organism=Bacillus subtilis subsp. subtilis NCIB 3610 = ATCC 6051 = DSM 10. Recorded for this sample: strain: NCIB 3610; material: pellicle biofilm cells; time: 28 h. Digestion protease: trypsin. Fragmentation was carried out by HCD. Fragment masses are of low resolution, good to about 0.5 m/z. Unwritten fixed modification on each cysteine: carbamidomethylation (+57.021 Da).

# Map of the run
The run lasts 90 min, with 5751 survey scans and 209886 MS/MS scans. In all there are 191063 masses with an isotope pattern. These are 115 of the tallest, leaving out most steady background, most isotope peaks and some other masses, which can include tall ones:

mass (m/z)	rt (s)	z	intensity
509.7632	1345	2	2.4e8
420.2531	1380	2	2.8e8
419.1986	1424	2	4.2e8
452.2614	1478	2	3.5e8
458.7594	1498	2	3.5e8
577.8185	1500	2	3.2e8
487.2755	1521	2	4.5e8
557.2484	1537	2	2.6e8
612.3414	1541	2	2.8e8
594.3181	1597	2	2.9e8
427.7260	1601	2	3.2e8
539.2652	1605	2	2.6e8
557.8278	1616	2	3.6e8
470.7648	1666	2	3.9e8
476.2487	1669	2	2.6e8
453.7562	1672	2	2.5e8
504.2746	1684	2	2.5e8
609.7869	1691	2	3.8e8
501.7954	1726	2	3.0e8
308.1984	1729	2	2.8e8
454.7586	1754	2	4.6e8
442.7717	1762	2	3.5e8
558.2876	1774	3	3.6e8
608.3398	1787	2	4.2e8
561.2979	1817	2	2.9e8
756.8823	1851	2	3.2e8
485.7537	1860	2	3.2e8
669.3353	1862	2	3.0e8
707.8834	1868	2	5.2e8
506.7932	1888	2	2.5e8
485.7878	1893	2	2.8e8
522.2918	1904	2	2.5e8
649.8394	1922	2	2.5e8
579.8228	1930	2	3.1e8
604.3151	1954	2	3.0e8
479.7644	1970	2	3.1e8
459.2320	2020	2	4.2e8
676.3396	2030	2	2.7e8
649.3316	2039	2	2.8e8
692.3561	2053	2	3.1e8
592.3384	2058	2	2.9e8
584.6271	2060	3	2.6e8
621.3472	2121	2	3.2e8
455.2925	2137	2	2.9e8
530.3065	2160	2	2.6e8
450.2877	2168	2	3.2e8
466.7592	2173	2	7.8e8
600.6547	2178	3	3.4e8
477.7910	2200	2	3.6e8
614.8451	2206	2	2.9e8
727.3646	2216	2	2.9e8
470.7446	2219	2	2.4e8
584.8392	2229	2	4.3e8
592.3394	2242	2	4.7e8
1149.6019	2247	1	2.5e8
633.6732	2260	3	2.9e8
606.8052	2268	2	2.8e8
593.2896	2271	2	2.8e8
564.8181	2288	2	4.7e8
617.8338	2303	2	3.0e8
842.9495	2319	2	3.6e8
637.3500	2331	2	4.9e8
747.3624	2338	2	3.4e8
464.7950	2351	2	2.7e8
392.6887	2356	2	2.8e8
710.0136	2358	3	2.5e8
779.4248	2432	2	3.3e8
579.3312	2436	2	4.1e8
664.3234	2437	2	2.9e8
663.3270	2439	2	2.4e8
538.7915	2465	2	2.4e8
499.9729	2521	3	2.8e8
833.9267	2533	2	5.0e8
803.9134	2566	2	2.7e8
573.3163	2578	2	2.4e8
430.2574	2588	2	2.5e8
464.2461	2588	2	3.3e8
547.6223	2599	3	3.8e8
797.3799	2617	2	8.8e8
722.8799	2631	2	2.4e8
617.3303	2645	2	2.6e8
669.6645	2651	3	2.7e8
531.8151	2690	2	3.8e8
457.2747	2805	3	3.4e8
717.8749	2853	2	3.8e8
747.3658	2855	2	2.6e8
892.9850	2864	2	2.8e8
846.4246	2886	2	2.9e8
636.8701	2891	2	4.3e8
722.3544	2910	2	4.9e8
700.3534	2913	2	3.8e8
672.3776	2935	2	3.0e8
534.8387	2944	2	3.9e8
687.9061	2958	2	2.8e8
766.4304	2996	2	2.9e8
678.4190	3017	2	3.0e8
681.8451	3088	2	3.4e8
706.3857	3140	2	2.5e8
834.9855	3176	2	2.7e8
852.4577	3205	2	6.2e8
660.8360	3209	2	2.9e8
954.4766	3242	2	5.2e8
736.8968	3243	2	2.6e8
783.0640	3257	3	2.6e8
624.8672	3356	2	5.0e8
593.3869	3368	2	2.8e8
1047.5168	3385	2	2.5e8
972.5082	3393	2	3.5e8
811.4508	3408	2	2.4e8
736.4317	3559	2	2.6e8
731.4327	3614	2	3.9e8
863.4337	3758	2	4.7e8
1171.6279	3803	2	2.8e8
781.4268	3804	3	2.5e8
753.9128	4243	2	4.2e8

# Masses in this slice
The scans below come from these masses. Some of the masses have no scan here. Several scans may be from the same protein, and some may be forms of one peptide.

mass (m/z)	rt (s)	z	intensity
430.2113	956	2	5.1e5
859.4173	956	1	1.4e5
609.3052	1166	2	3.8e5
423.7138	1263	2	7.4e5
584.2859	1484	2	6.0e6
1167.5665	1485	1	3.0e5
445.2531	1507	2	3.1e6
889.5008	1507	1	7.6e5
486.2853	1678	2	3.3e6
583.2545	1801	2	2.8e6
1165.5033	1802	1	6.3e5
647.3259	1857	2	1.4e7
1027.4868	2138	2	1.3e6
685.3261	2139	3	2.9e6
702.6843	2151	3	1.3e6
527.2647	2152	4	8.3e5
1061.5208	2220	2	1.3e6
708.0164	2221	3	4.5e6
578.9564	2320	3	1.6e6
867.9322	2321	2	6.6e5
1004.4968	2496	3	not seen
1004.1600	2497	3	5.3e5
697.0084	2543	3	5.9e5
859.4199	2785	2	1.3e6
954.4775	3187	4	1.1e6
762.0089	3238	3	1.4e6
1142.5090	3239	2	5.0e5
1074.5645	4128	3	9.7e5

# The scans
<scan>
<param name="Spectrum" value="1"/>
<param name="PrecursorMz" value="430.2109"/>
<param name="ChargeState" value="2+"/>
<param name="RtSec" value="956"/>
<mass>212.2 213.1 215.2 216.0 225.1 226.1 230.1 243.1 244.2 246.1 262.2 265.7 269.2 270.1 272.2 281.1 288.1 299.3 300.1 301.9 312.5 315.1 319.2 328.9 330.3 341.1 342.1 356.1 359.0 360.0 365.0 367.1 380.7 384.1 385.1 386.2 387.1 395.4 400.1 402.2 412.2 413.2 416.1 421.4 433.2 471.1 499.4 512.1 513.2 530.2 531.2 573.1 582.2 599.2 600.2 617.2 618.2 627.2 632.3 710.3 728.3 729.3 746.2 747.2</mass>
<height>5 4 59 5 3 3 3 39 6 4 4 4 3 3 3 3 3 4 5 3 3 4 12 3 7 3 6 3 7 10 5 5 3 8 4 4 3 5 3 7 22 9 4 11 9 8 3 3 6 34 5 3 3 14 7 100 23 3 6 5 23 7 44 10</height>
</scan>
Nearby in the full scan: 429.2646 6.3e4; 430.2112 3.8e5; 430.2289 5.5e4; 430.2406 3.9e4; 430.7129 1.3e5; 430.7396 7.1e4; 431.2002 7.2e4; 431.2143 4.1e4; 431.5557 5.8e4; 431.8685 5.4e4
Ranked matches:
- IESPNGDK: 99%
Annotation:
| m/z | ion |
|---|---|
| 215.2 | a2 |
| 225.1 | b2-H2O |
| 243.1 | b2 |
| 262.2 | y2 |
| 319.2 | y3 |
| 421.4 | parent-H2O++ |
| 433.2 | y4 |
| 530.2 | y5 |
| 531.2 | y5 13C |
| 599.2 | y6-H2O |
| 617.2 | y6 |
| 618.2 | y6 13C |
| 728.3 | y7-H2O |
| 746.2 | y7 |
| 747.2 | y7 13C |

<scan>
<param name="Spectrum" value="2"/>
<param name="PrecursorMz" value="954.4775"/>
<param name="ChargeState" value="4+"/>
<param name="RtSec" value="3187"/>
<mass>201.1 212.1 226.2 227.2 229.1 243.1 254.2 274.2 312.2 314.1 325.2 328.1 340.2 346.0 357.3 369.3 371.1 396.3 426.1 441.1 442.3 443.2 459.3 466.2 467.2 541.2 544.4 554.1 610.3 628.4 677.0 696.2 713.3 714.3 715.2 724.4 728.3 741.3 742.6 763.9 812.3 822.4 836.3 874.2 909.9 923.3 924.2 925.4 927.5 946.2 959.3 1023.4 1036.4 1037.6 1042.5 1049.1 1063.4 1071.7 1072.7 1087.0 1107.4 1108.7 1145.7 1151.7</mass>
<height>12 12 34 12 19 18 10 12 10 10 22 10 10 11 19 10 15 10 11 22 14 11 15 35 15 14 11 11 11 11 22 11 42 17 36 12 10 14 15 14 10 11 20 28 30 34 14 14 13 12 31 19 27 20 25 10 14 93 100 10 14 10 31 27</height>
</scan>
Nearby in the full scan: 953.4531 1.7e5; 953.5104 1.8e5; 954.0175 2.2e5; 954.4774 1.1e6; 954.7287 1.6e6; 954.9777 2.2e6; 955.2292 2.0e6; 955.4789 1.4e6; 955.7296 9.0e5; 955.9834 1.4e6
Ranked matches:
- EALEQGLSNVENGGGAFPQVAGIEYTFTLNNKPGHR: 99%
Annotation:
| m/z | ion |
|---|---|
| 201.1 | b2 |
| 312.2 | y2 |
| 314.1 | b3 |
| 369.3 | y3 |
| 466.2 | y4 |
| 467.2 | y4 13C |
| 610.3 | b6-H2O |
| 628.4 | b6 |
| 724.4 | b7-NH3 or y12++ |
| 741.3 | b7 |
| 763.9 | y20+++ or b16++ |
| 822.4 | y7 |
| 909.9 | y16++ |
| 959.3 | y17++ |
| 1023.4 | y18++ or b10-H2O |
| 1036.4 | y9 |
| 1071.7 | y19++ |

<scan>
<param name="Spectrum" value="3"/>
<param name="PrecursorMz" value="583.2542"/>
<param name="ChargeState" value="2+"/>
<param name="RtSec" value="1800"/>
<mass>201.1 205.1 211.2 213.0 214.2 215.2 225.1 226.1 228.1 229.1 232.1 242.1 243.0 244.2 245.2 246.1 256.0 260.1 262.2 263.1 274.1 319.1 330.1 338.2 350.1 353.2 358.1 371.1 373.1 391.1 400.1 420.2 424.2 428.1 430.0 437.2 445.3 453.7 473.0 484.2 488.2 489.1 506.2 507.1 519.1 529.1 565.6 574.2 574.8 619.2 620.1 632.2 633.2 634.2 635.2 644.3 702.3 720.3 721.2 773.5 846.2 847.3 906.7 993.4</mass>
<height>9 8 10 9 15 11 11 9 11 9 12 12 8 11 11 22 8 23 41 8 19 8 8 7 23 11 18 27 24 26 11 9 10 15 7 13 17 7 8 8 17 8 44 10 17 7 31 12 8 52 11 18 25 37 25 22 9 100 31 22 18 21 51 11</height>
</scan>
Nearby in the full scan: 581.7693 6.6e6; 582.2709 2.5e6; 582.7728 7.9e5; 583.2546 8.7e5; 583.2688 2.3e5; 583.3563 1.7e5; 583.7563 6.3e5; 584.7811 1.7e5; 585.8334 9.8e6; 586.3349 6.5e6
Ranked matches:
- DGSWTLDEDK: 99%
Annotation:
| m/z | ion |
|---|---|
| 232.1 | a3 |
| 242.1 | b3-H2O |
| 244.2 | y2-H2O |
| 260.1 | b3 |
| 262.2 | y2 |
| 373.1 | y3-H2O |
| 391.1 | y3 |
| 428.1 | b4-H2O |
| 453.7 | y7++ |
| 488.2 | y4-H2O or y8-H2O++ |
| 506.2 | y4 |
| 507.1 | y4 13C |
| 529.1 | b5-H2O |
| 574.2 | parent-H2O++ |
| 619.2 | y5 |
| 620.1 | y5 13C |
| 702.3 | y6-H2O |
| 720.3 | y6 |
| 721.2 | y6 13C |
| 906.7 | y7 |
| 993.4 | y8 |

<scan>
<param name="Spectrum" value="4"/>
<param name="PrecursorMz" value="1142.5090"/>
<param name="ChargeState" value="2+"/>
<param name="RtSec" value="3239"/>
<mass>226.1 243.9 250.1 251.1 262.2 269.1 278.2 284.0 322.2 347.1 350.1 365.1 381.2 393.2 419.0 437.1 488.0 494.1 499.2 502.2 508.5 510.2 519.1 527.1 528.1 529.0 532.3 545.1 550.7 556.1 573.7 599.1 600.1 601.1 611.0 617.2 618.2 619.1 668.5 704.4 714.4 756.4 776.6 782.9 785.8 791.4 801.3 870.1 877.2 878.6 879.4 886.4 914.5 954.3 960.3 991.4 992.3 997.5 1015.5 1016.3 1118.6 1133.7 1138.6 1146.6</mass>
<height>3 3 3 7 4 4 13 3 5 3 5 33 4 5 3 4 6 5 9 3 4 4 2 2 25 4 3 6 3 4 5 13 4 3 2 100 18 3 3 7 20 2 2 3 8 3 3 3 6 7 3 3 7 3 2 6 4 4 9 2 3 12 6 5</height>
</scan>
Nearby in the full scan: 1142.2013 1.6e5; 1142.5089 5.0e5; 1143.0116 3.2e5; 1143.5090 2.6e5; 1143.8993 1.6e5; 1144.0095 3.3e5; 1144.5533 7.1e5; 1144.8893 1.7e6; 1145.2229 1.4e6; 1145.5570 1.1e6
Ranked matches:
- ERESDPSLTMFNYWYSMK: 99%
Annotation:
| m/z | ion |
|---|---|
| 269.1 | b2-NH3 |
| 278.2 | y2 |
| 365.1 | y3 |
| 502.2 | b4 |
| 510.2 | y4-H2O |
| 528.1 | y4 |
| 529.0 | y4 13C |
| 599.1 | b5-H2O |
| 617.2 | b5 |
| 618.2 | b5 13C |
| 714.4 | y5 or b6 |
| 801.3 | b7 |
| 886.4 | a8 |
| 914.5 | b8 |
| 991.4 | y7 |
| 992.3 | y7 13C |
| 997.5 | b9-H2O |
| 1015.5 | b9 |
| 1016.3 | b9 13C |
| 1133.7 | parent-H2O++ |
| 1138.6 | y8 |
| 1146.6 | b10 |

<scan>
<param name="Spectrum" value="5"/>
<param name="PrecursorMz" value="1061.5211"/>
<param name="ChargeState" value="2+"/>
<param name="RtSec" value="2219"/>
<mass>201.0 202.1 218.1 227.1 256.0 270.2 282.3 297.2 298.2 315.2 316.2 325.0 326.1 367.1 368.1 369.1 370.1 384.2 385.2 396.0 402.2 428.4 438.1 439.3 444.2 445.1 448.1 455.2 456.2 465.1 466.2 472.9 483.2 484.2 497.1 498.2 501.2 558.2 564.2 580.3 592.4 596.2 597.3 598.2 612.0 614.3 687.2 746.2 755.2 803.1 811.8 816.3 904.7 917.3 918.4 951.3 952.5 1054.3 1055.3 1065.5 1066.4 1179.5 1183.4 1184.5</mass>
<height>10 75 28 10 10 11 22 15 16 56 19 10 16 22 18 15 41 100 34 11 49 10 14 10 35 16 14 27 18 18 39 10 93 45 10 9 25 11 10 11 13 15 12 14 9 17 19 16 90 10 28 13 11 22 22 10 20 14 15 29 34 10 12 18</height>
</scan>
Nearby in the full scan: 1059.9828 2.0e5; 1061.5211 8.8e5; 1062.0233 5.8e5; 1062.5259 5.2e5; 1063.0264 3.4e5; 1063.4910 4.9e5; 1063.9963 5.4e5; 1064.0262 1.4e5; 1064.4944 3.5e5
Ranked matches:
- SNLSVLPIDEHTEENPEAK: 99%
Annotation:
| m/z | ion |
|---|---|
| 202.1 | b2 |
| 218.1 | y2 |
| 297.2 | b3-H2O |
| 298.2 | b3-NH3 |
| 315.2 | b3 |
| 384.2 | b4-H2O |
| 385.2 | b4-H2O 13C |
| 402.2 | b4 |
| 444.2 | y4 |
| 483.2 | b5-H2O |
| 501.2 | b5 |
| 558.2 | y5 |
| 592.4 | y10++ |
| 596.2 | b6-H2O |
| 614.3 | b6 |
| 687.2 | y6 |
| 755.2 | y13++ |
| 816.3 | y7 |
| 917.3 | y8 |
| 1054.3 | y9 |
| 1183.4 | y10 |

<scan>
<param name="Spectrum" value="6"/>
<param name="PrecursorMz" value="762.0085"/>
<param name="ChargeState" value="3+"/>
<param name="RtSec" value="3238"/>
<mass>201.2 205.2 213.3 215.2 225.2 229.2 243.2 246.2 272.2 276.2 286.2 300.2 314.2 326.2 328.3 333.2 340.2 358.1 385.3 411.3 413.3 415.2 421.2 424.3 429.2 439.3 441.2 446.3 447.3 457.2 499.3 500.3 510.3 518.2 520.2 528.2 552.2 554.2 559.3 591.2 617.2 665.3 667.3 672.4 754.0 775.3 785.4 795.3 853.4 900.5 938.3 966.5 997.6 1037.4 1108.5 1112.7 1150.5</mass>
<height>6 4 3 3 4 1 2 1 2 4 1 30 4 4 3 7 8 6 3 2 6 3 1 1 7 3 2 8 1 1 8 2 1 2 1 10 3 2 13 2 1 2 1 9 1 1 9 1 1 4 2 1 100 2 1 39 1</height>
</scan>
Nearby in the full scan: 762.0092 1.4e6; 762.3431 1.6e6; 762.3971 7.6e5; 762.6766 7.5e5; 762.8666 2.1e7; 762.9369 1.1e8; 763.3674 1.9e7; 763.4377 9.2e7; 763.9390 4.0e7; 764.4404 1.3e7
Ranked matches:
- ERESDPSLTMFNYWYSMK: 90%
Annotation:
| m/z | ion |
|---|---|
| 300.2 | b5-H2O++ |
| 415.2 | b3 |
| 439.3 | y6++ |
| 499.3 | b9-H2O++ |
| 528.2 | y4 |
| 785.4 | y12++ or b13++ |

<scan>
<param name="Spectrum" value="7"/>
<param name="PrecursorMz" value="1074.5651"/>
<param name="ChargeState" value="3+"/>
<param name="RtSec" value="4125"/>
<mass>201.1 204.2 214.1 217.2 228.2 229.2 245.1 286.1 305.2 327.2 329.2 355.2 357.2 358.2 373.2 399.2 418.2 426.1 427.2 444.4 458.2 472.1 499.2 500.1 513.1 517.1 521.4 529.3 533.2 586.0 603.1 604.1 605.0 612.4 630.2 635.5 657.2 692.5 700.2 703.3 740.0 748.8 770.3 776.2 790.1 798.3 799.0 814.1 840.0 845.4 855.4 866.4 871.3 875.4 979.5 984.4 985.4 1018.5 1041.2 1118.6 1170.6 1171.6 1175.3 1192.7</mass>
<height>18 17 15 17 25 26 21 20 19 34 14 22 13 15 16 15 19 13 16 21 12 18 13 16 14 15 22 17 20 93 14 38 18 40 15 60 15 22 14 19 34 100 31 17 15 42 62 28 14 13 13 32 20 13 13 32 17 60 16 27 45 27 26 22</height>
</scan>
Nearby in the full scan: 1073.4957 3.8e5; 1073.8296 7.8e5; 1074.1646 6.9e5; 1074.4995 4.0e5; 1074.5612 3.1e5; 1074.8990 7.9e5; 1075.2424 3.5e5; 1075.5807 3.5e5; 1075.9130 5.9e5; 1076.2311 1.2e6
Ranked matches:
- AGIDKGDITLGEVLNVMPFGNTLYVADLTGK: 99%
Annotation:
| m/z | ion |
|---|---|
| 204.2 | y2 |
| 214.1 | a3 |
| 305.2 | y3 |
| 357.2 | b4 |
| 418.2 | y4 |
| 521.4 | b11++ |
| 533.2 | y5 |
| 586.0 | b12++ |
| 604.1 | y6 |
| 605.0 | y6 13C |
| 635.5 | b13++ |
| 657.2 | b7 |
| 703.3 | y7 |
| 740.0 | b15-H2O++ |
| 748.8 | b15++ |
| 770.3 | b8 |
| 798.3 | b16++ |
| 814.1 | y15++ |
| 866.4 | y8 |
| 871.3 | b9 |
| 979.5 | y9 |
| 984.4 | b10 |
| 985.4 | b10 13C |
| 1170.6 | b12 |
| 1171.6 | b12 13C |

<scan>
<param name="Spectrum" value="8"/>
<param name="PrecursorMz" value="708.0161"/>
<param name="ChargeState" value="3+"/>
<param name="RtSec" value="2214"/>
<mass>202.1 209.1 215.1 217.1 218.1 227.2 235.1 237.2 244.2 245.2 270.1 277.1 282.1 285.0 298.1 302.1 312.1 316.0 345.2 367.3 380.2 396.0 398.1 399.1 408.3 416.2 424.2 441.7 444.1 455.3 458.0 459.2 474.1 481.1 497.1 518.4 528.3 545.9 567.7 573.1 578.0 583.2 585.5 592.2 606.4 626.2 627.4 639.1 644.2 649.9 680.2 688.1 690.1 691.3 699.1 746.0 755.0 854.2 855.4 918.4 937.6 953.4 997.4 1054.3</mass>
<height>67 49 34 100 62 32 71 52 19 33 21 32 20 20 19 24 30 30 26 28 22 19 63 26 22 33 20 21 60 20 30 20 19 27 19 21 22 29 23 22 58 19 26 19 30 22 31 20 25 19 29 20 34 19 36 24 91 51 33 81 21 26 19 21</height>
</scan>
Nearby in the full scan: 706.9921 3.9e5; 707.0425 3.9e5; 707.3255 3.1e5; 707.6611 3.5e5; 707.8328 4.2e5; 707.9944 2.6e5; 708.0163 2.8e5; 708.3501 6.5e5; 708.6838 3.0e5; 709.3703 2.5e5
The same neutral mass as scan 5, in a different charge state and at about the same time. The peaks in common include scan 5's b2, y4, y9, y10++ and y13++.
Ranked matches:
- SNLSVLPIDEHTEENPEAK: 99%
Annotation:
| m/z | ion |
|---|---|
| 202.1 | b2 |
| 298.1 | b3-NH3 |
| 444.1 | y4 |
| 592.2 | y10++ |
| 649.9 | y11++ |
| 755.0 | y13++ |
| 953.4 | b17++ |
| 1054.3 | y9 |

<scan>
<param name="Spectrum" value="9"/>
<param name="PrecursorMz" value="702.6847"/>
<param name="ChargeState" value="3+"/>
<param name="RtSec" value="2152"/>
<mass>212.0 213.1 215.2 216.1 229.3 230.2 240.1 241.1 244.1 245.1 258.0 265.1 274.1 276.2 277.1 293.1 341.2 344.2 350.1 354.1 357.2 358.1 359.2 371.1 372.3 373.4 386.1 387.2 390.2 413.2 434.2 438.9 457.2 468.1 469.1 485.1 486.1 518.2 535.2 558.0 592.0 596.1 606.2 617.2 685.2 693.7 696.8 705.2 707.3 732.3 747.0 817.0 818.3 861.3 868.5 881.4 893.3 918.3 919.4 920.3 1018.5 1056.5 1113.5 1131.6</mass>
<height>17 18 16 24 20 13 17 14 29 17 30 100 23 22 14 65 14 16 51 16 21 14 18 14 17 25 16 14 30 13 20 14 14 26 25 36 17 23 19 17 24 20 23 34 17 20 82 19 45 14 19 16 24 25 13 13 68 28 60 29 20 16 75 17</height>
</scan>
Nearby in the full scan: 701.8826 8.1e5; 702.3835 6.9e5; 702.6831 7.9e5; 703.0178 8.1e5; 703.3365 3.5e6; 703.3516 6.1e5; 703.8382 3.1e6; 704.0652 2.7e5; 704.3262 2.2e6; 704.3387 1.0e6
Ranked matches:
- QELDQFKNELEDVKNEK: 99%
Annotation:
| m/z | ion |
|---|---|
| 258.0 | b2 |
| 276.2 | y2 |
| 371.1 | b3 |
| 390.2 | y3 |
| 468.1 | b4-H2O |
| 518.2 | y4 |
| 617.2 | y5 |
| 696.8 | parent-H2O+++ |
| 732.3 | y6 |
| 747.0 | y12++ |
| 861.3 | y7 |
| 868.5 | y14++ |

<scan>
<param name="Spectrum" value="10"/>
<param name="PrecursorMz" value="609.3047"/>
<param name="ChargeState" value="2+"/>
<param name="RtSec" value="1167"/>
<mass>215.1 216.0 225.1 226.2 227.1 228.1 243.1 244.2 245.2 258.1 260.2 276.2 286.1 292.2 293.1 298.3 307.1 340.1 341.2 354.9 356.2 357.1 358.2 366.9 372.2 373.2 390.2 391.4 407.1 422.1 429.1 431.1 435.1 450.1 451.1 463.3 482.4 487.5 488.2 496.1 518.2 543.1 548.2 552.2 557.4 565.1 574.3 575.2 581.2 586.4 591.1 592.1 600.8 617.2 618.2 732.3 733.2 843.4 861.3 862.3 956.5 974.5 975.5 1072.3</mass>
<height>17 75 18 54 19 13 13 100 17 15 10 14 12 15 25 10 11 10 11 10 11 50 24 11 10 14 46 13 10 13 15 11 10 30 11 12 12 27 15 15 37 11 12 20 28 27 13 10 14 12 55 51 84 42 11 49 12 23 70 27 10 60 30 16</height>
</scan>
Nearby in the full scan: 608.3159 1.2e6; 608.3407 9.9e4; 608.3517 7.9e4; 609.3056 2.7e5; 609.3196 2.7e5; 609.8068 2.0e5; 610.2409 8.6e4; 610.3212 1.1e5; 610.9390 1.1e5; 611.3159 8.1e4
Relative to scan 9, the neutral mass is about 888.44 Da lighter. The peaks in common include that scan's y2, y3, y4, y5, y6 and y7.
Ranked matches:
- NELEDVKNEK: 99%
Annotation:
| m/z | ion |
|---|---|
| 216.0 | a2 |
| 244.2 | b2 |
| 258.1 | y2-H2O |
| 276.2 | y2 |
| 340.1 | b3-NH3 |
| 357.1 | b3 |
| 366.9 | y6++ |
| 372.2 | y3-H2O |
| 373.2 | y3-NH3 |
| 390.2 | y3 |
| 391.4 | y3 13C |
| 518.2 | y4 |
| 552.2 | y9++ |
| 617.2 | y5 |
| 618.2 | y5 13C |
| 732.3 | y6 |
| 733.2 | y6 13C |
| 861.3 | y7 |
| 862.3 | y7 13C |
| 974.5 | y8 |
| 975.5 | y8 13C |

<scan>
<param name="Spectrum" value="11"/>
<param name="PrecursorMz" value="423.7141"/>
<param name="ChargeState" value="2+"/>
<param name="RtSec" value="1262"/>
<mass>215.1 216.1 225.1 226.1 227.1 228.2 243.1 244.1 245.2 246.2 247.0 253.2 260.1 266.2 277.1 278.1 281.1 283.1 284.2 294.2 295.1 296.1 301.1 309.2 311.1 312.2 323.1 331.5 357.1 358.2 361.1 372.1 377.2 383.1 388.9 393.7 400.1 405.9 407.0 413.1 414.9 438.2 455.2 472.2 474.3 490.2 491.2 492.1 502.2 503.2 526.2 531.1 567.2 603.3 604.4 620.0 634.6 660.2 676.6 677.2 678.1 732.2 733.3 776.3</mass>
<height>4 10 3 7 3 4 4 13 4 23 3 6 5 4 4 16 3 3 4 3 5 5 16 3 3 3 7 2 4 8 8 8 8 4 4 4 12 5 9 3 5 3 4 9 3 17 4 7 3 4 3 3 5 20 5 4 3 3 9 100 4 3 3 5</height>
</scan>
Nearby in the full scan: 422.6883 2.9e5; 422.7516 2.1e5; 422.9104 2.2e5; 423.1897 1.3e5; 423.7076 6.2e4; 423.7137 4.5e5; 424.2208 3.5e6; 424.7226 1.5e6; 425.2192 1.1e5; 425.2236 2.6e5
Compared with scan 10, this peptide measures about 371.18 Da lighter. Shared peaks include that scan's b2 and b3. Shifted by that mass: scan 10's y5 to 246.2 (y2 here), y6 to 361.1 (y3 here), y7 to 490.2 (y4 here), y8 to 603.3 (y5 here).
Ranked matches:
- NELEDVK: 98%
Annotation:
| m/z | ion |
|---|---|
| 216.1 | a2 |
| 226.1 | b2-H2O |
| 244.1 | b2 |
| 246.2 | y2 |
| 357.1 | b3 |
| 361.1 | y3 |
| 472.2 | y4-H2O |
| 490.2 | y4 |
| 491.2 | y4 13C |
| 603.3 | y5 |
| 604.4 | y5 13C |

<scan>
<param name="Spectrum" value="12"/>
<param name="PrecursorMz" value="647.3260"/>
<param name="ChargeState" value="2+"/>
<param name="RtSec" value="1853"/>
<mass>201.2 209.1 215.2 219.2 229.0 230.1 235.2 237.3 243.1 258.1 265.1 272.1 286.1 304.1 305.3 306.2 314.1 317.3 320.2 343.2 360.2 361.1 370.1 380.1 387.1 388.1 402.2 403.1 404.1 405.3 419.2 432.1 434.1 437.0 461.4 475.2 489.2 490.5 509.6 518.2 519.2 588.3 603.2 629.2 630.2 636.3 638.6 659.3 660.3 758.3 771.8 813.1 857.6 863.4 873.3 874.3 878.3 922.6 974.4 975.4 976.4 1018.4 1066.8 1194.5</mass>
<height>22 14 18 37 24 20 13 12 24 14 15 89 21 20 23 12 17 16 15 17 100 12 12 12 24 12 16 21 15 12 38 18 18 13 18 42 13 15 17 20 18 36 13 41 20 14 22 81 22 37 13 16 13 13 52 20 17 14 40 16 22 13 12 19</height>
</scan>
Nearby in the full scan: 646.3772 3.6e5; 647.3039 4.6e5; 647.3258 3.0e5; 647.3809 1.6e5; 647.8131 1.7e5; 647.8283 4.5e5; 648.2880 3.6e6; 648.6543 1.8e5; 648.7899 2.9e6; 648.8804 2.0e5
Ranked matches:
- VGYTDVALDGQR: 99%
Annotation:
| m/z | ion |
|---|---|
| 286.1 | y2-NH3 |
| 320.2 | b3 |
| 360.2 | y3 |
| 361.1 | y3 13C |
| 403.1 | b4-H2O |
| 475.2 | y4 |
| 518.2 | b5-H2O |
| 588.3 | y5 |
| 659.3 | y6 |
| 660.3 | y6 13C |
| 758.3 | y7 |
| 873.3 | y8 |
| 874.3 | y8 13C |
| 974.4 | y9 |
| 975.4 | y9 13C |
| 1194.5 | y11 |

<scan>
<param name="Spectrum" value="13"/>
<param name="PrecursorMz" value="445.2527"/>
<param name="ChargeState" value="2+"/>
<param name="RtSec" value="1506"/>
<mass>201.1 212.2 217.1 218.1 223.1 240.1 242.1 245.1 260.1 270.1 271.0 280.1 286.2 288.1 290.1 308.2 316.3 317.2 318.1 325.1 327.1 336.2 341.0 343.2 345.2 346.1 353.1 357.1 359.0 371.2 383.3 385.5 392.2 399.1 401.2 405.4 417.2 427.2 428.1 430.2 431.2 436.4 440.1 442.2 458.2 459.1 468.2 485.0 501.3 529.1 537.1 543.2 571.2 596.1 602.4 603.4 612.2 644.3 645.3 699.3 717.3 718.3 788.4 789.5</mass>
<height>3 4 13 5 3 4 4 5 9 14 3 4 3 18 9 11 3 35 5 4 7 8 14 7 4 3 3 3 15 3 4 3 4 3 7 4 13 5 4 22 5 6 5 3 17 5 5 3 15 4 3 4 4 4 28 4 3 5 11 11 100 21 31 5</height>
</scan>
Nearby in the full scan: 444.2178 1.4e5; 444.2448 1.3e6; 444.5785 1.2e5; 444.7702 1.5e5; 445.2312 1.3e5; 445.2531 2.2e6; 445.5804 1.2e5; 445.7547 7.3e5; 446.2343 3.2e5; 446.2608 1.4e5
Ranked matches:
- TADTAIGIK: 99%
Annotation:
| m/z | ion |
|---|---|
| 242.1 | y2-H2O |
| 260.1 | y2 |
| 270.1 | b3-H2O |
| 288.1 | b3 |
| 317.2 | y3 |
| 371.2 | b4-H2O |
| 430.2 | y4 |
| 431.2 | y4 13C |
| 442.2 | b5-H2O |
| 501.3 | y5 |
| 602.4 | y6 |
| 603.4 | y6 13C |
| 612.2 | b7-H2O |
| 699.3 | y7-H2O |
| 717.3 | y7 |
| 718.3 | y7 13C |
| 788.4 | y8 |
| 789.5 | y8 13C |

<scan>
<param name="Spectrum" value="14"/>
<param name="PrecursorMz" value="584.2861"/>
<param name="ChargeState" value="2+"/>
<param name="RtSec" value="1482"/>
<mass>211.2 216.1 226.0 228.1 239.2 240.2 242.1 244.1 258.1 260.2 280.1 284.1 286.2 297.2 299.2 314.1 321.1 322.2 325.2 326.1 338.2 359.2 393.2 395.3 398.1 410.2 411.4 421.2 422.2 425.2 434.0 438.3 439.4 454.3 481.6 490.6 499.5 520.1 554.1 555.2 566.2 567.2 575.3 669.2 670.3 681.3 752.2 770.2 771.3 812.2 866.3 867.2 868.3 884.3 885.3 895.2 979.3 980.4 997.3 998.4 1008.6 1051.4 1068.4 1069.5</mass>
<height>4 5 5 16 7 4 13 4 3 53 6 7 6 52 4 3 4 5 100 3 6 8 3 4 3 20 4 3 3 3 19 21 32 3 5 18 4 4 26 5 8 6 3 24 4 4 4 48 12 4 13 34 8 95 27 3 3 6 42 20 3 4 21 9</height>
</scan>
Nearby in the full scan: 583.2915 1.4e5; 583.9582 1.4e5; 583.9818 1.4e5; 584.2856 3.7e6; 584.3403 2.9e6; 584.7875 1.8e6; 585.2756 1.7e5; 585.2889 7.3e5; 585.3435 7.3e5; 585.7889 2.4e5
Ranked matches:
- VAINTDDTYR: 99%
Annotation:
| m/z | ion |
|---|---|
| 284.1 | b3 |
| 321.1 | y2-NH3 |
| 338.2 | y2 |
| 398.1 | b4 |
| 421.2 | y3-H2O |
| 554.1 | y4 |
| 555.2 | y4 13C |
| 575.3 | parent-H2O++ |
| 669.2 | y5 |
| 670.3 | y5 13C |
| 752.2 | y6-H2O |
| 770.2 | y6 |
| 771.3 | y6 13C |
| 812.2 | b8-H2O |
| 866.3 | y7-H2O |
| 867.2 | y7-NH3 |
| 868.3 | y7-NH3 13C |
| 884.3 | y7 |
| 885.3 | y7 13C |
| 979.3 | y8-H2O |
| 980.4 | y8-NH3 |
| 997.3 | y8 |
| 998.4 | y8 13C |
| 1051.4 | y9-NH3 |
| 1068.4 | y9 |
| 1069.5 | y9 13C |

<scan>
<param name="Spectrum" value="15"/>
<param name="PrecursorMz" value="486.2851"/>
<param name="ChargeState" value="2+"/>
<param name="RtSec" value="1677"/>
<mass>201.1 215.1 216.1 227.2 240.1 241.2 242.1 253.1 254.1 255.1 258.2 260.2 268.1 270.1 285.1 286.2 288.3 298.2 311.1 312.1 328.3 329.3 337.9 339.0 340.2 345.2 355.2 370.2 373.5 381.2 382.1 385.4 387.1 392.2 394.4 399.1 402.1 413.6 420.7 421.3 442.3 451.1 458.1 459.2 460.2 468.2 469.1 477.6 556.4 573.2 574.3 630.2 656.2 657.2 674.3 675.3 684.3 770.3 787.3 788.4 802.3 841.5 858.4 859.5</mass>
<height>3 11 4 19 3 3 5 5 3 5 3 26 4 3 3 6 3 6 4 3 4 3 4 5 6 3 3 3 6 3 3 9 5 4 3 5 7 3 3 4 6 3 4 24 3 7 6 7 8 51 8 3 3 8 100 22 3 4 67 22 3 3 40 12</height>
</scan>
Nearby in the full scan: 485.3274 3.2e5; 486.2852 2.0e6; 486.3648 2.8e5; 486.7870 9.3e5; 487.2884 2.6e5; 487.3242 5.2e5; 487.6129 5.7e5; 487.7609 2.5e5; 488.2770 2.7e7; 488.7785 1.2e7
Ranked matches:
- IAITNGGGIR: 99%
Annotation:
| m/z | ion |
|---|---|
| 298.2 | b3 |
| 345.2 | y3 |
| 381.2 | b4-H2O |
| 385.4 | y8-H2O++ |
| 399.1 | b4 |
| 402.1 | y4 |
| 459.2 | y5 |
| 460.2 | y5 13C |
| 573.2 | y6 |
| 574.3 | y6 13C |
| 657.2 | y7-NH3 |
| 674.3 | y7 |
| 675.3 | y7 13C |
| 684.3 | b8 |
| 787.3 | y8 |
| 788.4 | y8 13C |
| 858.4 | y9 |
| 859.5 | y9 13C |

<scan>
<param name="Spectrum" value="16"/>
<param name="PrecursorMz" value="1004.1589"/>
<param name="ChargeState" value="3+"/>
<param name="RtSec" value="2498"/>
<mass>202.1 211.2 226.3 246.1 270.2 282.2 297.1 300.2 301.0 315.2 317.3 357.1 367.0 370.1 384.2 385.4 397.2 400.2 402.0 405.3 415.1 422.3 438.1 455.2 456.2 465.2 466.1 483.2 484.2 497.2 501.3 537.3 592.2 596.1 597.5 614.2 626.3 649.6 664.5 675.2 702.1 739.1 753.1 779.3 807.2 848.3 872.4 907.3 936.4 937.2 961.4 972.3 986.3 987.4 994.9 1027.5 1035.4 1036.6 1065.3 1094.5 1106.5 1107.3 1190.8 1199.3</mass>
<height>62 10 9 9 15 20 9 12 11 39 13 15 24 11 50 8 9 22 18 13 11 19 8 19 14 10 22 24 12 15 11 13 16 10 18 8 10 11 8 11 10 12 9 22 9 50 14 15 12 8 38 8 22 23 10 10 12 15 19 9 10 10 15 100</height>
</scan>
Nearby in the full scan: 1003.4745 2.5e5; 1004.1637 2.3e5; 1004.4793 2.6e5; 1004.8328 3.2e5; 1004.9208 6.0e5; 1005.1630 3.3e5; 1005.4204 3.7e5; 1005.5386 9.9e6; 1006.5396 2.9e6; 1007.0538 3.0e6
Relative to scan 5, the neutral mass is about 888.43 Da heavier. The peaks in common include that scan's b2, b3, b4, b5 and b6. Moved by the same mass, divided by the ion's charge: scan 5's y2 to 1106.5 (y9 here), y10++ to 1036.6 (y17++ here), y13++ to 1199.3 (y20++ here).
Ranked matches:
- SNLSVLPIDEHTEENPEAKQELDQFK: 99%
Annotation:
| m/z | ion |
|---|---|
| 202.1 | b2 |
| 297.1 | b3-H2O |
| 315.2 | b3 |
| 384.2 | b4-H2O |
| 385.4 | b4-H2O 13C |
| 402.0 | b4 |
| 422.3 | y3 |
| 483.2 | b5-H2O |
| 501.3 | b5 |
| 537.3 | y4 |
| 614.2 | b6 |
| 779.3 | y6 |
| 907.3 | y7 |
| 972.3 | y16++ |
| 1035.4 | y8 |
| 1036.6 | y17++ |
| 1094.5 | y18++ |
| 1106.5 | y9 |
| 1199.3 | y20++ |

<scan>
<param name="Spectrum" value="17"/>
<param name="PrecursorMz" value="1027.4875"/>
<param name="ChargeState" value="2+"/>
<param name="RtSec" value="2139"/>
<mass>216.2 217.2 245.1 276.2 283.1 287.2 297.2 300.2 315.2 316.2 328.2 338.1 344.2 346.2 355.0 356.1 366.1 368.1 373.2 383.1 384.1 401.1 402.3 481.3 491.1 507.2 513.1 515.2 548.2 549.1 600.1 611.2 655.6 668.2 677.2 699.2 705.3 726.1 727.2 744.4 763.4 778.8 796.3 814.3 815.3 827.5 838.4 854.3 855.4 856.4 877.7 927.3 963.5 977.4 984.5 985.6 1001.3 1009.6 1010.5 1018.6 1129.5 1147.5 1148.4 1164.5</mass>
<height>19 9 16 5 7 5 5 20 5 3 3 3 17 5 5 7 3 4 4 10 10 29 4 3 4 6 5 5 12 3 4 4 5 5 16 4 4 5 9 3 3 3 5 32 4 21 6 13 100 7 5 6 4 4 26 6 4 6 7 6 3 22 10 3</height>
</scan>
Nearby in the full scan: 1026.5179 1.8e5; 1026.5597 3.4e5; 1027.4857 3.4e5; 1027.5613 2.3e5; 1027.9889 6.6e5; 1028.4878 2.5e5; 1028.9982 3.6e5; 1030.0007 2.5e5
Ranked matches:
- NANTPFVYYGIHEGSQEK: 99%
Annotation:
| m/z | ion |
|---|---|
| 276.2 | y2 |
| 283.1 | b3-NH3 |
| 300.2 | b3 |
| 373.2 | a4 |
| 383.1 | b4-H2O |
| 384.1 | b4-NH3 |
| 401.1 | b4 |
| 402.3 | b4 13C |
| 481.3 | b5-NH3 |
| 491.1 | y4 |
| 548.2 | y5 |
| 549.1 | y5 13C |
| 677.2 | y6 |
| 705.3 | y12++ |
| 727.2 | b7-NH3 |
| 744.4 | b7 |
| 796.3 | y7-H2O |
| 814.3 | y7 |
| 815.3 | y7 13C |
| 827.5 | y14++ |
| 927.3 | y8 |
| 984.5 | y9 |
| 985.6 | y9 13C |
| 1129.5 | y10-H2O |
| 1147.5 | y10 |
| 1148.4 | y10 13C |

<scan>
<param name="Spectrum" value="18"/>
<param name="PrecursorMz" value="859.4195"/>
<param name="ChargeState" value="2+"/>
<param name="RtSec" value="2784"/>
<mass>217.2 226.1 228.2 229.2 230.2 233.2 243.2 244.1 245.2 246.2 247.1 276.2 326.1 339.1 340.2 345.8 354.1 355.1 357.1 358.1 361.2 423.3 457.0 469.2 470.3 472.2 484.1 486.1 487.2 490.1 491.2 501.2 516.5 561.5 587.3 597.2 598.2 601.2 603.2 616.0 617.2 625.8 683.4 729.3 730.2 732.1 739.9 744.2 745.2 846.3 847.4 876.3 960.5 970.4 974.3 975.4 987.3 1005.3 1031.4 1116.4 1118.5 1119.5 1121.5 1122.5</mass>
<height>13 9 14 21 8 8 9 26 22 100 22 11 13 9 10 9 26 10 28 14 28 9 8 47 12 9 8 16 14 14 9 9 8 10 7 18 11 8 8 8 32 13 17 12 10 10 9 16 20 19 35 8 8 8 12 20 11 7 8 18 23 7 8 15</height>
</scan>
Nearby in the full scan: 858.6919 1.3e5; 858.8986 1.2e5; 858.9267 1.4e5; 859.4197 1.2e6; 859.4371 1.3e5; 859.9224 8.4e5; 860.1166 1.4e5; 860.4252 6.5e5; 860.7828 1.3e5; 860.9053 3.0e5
Compared with scan 11, this peptide measures about 871.41 Da heavier. Recurring here: that scan's y2, y3, y4 and y5.
Ranked matches:
- (-17.03)-QELDQFKNELEDVK: 99%
Annotation:
| m/z | ion |
|---|---|
| 228.2 | y2-H2O |
| 229.2 | y2-NH3 |
| 246.2 | y2 |
| 326.1 | a3 |
| 354.1 | b3 |
| 361.2 | y3 |
| 469.2 | b4 |
| 470.3 | b4 13C |
| 472.2 | y4-H2O |
| 490.1 | y4 |
| 561.5 | y9++ |
| 597.2 | b5 |
| 603.2 | y5 |
| 732.1 | y6 |
| 744.2 | b6 |
| 846.3 | y7 |
| 974.3 | y8 |
| 1121.5 | y9 |

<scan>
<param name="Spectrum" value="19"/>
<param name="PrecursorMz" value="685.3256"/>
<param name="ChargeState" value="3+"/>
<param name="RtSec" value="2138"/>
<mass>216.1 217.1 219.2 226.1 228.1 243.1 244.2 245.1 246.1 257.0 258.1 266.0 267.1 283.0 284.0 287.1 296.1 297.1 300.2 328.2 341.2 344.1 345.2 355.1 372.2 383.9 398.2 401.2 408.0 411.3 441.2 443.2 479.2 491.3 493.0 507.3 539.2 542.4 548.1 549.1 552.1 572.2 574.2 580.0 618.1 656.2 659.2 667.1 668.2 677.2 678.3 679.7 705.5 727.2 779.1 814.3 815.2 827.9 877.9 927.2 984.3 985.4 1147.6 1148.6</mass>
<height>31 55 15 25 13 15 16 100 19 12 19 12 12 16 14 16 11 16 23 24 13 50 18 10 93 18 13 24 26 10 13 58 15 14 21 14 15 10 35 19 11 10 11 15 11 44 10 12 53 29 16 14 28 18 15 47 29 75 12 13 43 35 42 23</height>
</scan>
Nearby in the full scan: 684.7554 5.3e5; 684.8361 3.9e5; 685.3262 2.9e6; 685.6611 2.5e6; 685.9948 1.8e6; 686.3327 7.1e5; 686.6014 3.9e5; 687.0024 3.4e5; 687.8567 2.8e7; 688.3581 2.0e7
Same neutral mass as scan 17, in a different charge state and at about the same time. The peaks in common include scan 17's y4, y5, y6, y7, y9, y10, y12++ and y14++.
Ranked matches:
- NANTPFVYYGIHEGSQEK: 99%
Annotation:
| m/z | ion |
|---|---|
| 258.1 | y2-H2O |
| 283.0 | b3-NH3 |
| 300.2 | b3 |
| 401.2 | b4 |
| 491.3 | y4 |
| 493.0 | y9++ |
| 548.1 | y5 |
| 552.1 | y14+++ |
| 574.2 | y10++ |
| 656.2 | y11++ |
| 659.2 | y6-H2O |
| 677.2 | y6 |
| 678.3 | y6 13C |
| 705.5 | y12++ |
| 727.2 | b7-NH3 |
| 779.1 | y13++ |
| 814.3 | y7 |
| 815.2 | y7 13C |
| 827.9 | y14++ |
| 877.9 | y15++ |
| 984.3 | y9 |
| 1147.6 | y10 |
| 1148.6 | y10 13C |

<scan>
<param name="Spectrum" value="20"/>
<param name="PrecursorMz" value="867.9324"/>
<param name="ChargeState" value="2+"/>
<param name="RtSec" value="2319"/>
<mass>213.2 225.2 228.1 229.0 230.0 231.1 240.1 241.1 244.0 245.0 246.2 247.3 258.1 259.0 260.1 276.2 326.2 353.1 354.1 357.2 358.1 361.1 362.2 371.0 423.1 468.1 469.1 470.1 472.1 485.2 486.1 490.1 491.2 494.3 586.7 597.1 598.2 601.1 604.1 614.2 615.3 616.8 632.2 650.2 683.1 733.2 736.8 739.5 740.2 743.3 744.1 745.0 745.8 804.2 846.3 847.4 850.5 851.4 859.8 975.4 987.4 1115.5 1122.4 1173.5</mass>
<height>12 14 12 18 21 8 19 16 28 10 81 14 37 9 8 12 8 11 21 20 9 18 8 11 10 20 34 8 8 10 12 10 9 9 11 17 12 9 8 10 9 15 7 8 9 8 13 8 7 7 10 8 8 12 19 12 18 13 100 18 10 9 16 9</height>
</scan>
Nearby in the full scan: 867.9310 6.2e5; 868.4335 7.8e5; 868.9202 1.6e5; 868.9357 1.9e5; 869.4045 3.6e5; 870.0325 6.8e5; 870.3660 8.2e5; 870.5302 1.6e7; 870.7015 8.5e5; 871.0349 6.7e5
Against scan 18, this peptide measures about 17.03 Da heavier. The peaks in common include that scan's y2, y3, y4 and y7. Moved by the same mass: scan 18's b3 to 371.0, b4 to 486.1, b5 to 614.2.
Ranked matches:
- QELDQFKNELEDVK: 99%
Annotation:
| m/z | ion |
|---|---|
| 228.1 | y2-H2O |
| 229.0 | y2-NH3 |
| 230.0 | a2 |
| 240.1 | b2-H2O |
| 246.2 | y2 |
| 258.1 | b2 |
| 353.1 | b3-H2O |
| 354.1 | b3-NH3 |
| 361.1 | y3 |
| 371.0 | b3 |
| 468.1 | b4-H2O |
| 469.1 | b4-NH3 |
| 470.1 | b4-NH3 13C |
| 472.1 | y4-H2O |
| 486.1 | b4 |
| 490.1 | y4 |
| 597.1 | b5-NH3 |
| 614.2 | b5 |
| 683.1 | y11++ |
| 733.2 | a6 |
| 739.5 | y12++ |
| 743.3 | b6-H2O |
| 846.3 | y7 |
| 847.4 | y7 13C |
| 859.8 | parent-NH3++ |
| 1115.5 | b9-NH3 |

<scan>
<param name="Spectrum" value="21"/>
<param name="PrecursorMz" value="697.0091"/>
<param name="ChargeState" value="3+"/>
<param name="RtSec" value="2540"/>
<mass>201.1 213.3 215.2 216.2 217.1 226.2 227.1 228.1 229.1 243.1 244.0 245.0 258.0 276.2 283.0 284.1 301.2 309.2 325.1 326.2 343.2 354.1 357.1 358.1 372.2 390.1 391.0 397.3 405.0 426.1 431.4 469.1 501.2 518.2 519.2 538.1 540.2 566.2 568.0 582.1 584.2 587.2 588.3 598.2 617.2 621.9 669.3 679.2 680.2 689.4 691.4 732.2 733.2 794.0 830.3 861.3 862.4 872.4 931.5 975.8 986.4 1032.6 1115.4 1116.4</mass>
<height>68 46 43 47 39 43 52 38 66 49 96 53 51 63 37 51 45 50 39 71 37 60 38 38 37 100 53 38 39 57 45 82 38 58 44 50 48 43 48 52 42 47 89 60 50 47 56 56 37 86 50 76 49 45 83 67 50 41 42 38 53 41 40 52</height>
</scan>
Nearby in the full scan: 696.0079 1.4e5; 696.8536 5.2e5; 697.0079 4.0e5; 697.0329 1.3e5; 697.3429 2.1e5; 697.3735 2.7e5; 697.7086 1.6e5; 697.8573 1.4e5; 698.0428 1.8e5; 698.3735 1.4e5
Compared with scan 9, the neutral mass is about 17.03 Da lighter. Shared peaks include scan 9's y2, y3, y4, y5, y6 and y7. Shifted by that mass: that scan's b3 to 354.1.
Ranked matches:
- (-17.03)-QELDQFKNELEDVKNEK: 99%
Annotation:
| m/z | ion |
|---|---|
| 276.2 | y2 |
| 326.2 | a3 |
| 354.1 | b3 |
| 390.1 | y3 |
| 469.1 | b4 |
| 518.2 | y4 |
| 617.2 | y5 |
| 732.2 | y6 |
| 861.3 | y7 |
| 872.4 | b7 |
| 986.4 | b8 |
| 1115.4 | b9 |

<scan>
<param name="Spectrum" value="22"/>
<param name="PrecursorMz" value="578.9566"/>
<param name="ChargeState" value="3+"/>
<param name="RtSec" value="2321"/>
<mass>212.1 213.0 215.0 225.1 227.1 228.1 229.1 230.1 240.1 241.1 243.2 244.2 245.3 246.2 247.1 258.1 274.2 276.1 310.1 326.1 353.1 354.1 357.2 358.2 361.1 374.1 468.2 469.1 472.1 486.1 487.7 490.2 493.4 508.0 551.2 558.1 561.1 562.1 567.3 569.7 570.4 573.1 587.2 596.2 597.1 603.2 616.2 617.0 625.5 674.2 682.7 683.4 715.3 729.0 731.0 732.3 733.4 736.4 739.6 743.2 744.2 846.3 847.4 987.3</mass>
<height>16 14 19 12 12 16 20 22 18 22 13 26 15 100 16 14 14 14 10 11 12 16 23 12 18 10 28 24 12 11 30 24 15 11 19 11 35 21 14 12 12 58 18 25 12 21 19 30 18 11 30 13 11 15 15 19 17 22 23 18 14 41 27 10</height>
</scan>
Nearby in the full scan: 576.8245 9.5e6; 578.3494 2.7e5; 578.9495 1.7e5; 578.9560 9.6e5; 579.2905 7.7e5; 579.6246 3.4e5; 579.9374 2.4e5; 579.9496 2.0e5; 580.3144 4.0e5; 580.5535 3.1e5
The same neutral mass as scan 20, at another charge and at about the same time. Recurring here: that scan's b2, b4, y2, y3, y4, y7 and y11++.
Ranked matches:
- QELDQFKNELEDVK: 99%
Annotation:
| m/z | ion |
|---|---|
| 228.1 | y2-H2O |
| 246.2 | y2 |
| 258.1 | b2 |
| 353.1 | b3-H2O |
| 361.1 | y3 |
| 486.1 | b4 |
| 487.7 | y8++ |
| 490.2 | y4 |
| 561.1 | y9++ |
| 573.1 | parent-H2O+++ |
| 596.2 | b5-H2O |
| 603.2 | y5 |
| 625.5 | y10++ |
| 682.7 | y11++ |
| 715.3 | y6-NH3 |
| 732.3 | y6 |
| 846.3 | y7 |
| 847.4 | y7 13C |

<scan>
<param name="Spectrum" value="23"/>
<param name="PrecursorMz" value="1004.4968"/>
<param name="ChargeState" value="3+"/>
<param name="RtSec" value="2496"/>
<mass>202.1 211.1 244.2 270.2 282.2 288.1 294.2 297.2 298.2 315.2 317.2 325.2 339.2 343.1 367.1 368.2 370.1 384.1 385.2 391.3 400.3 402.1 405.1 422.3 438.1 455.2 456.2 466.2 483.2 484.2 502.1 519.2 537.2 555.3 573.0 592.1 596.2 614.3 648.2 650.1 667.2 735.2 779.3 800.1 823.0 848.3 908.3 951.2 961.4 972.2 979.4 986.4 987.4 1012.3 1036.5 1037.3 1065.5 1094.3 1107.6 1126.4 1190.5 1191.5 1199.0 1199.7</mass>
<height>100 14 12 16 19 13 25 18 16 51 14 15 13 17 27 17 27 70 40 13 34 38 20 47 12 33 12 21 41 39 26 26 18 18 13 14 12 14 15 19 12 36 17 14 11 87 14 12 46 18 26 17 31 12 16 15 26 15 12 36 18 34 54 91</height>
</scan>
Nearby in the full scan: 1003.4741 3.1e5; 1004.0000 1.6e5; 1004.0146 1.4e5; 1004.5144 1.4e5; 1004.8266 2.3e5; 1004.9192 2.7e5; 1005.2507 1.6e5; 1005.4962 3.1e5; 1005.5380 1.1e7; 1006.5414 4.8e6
Ranked matches:
- SNLSVLPIDEHTEENPEAKQELDQFK via the M+1 peak: 75%
- SNLSVLPIDEHTEENPEAKQ(+0.98)ELDQFK: 25%
Annotation for the leading candidate:
| m/z | ion |
|---|---|
| 202.1 | b2 |
| 294.2 | y2 |
| 315.2 | b3 |
| 384.1 | b4-H2O |
| 402.1 | b4 |
| 422.3 | y3 |
| 537.2 | y4 |
| 614.3 | b6 |
| 779.3 | y6 |
| 972.2 | y16++ |
| 979.4 | b18-H2O++ |
| 1036.5 | y17++ |
| 1107.6 | b20-H2O++ |
| 1199.0 | y20++ |

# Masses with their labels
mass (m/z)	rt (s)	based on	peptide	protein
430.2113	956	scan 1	IESPNGDK	yfkN
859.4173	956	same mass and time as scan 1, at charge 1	IESPNGDK	yfkN
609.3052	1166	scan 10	NELEDVKNEK	yfkN
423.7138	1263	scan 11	NELEDVK	yfkN
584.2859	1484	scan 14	VAINTDDTYR	yfkN
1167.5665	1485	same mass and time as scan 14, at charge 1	VAINTDDTYR	yfkN
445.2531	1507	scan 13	TADTAIGIK	yfkN
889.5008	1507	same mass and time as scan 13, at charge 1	TADTAIGIK	yfkN
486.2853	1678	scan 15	IAITNGGGIR	yfkN
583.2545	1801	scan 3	DGSWTLDEDK	yfkN
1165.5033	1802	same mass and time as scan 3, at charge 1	DGSWTLDEDK	yfkN
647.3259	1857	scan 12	VGYTDVALDGQR	yfkN
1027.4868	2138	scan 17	NANTPFVYYGIHEGSQEK	yfkN
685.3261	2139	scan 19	NANTPFVYYGIHEGSQEK	yfkN
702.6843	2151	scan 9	QELDQFKNELEDVKNEK	yfkN
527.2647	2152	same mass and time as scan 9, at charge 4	QELDQFKNELEDVKNEK	yfkN
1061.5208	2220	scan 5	SNLSVLPIDEHTEENPEAK	yfkN
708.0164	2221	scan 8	SNLSVLPIDEHTEENPEAK	yfkN
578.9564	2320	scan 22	QELDQFKNELEDVK	yfkN
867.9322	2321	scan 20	QELDQFKNELEDVK	yfkN
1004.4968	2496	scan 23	SNLSVLPIDEHTEENPEAKQELDQFK via the M+1 peak (uncertain)	yfkN
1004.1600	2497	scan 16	SNLSVLPIDEHTEENPEAKQELDQFK	yfkN
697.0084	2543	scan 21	(-17.03)-QELDQFKNELEDVKNEK	yfkN
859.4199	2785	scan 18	(-17.03)-QELDQFKNELEDVK	yfkN
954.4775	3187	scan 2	EALEQGLSNVENGGGAFPQVAGIEYTFTLNNKPGHR	yfkN
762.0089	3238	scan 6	ERESDPSLTMFNYWYSMK	yfkN
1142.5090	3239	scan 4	ERESDPSLTMFNYWYSMK	yfkN
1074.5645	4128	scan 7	AGIDKGDITLGEVLNVMPFGNTLYVADLTGK	yfkN

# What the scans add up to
- Scans 1, 2, 3, 4, 5, 6, 7, 8, 9, 10, 11, 12, 13, 14, 15, 16, 17, 18, 19, 20, 21, 22 and 23: 16 peptides of Trifunctional nucleotide phosphoesterase protein YfkN (yfkN, O34313). These scans cover residues 942-989, 1019-1059, 1063-1098, 1104-1121, 1185-1194, 1201-1218, 1234-1251 and 1259-1267 of its 1462 residues.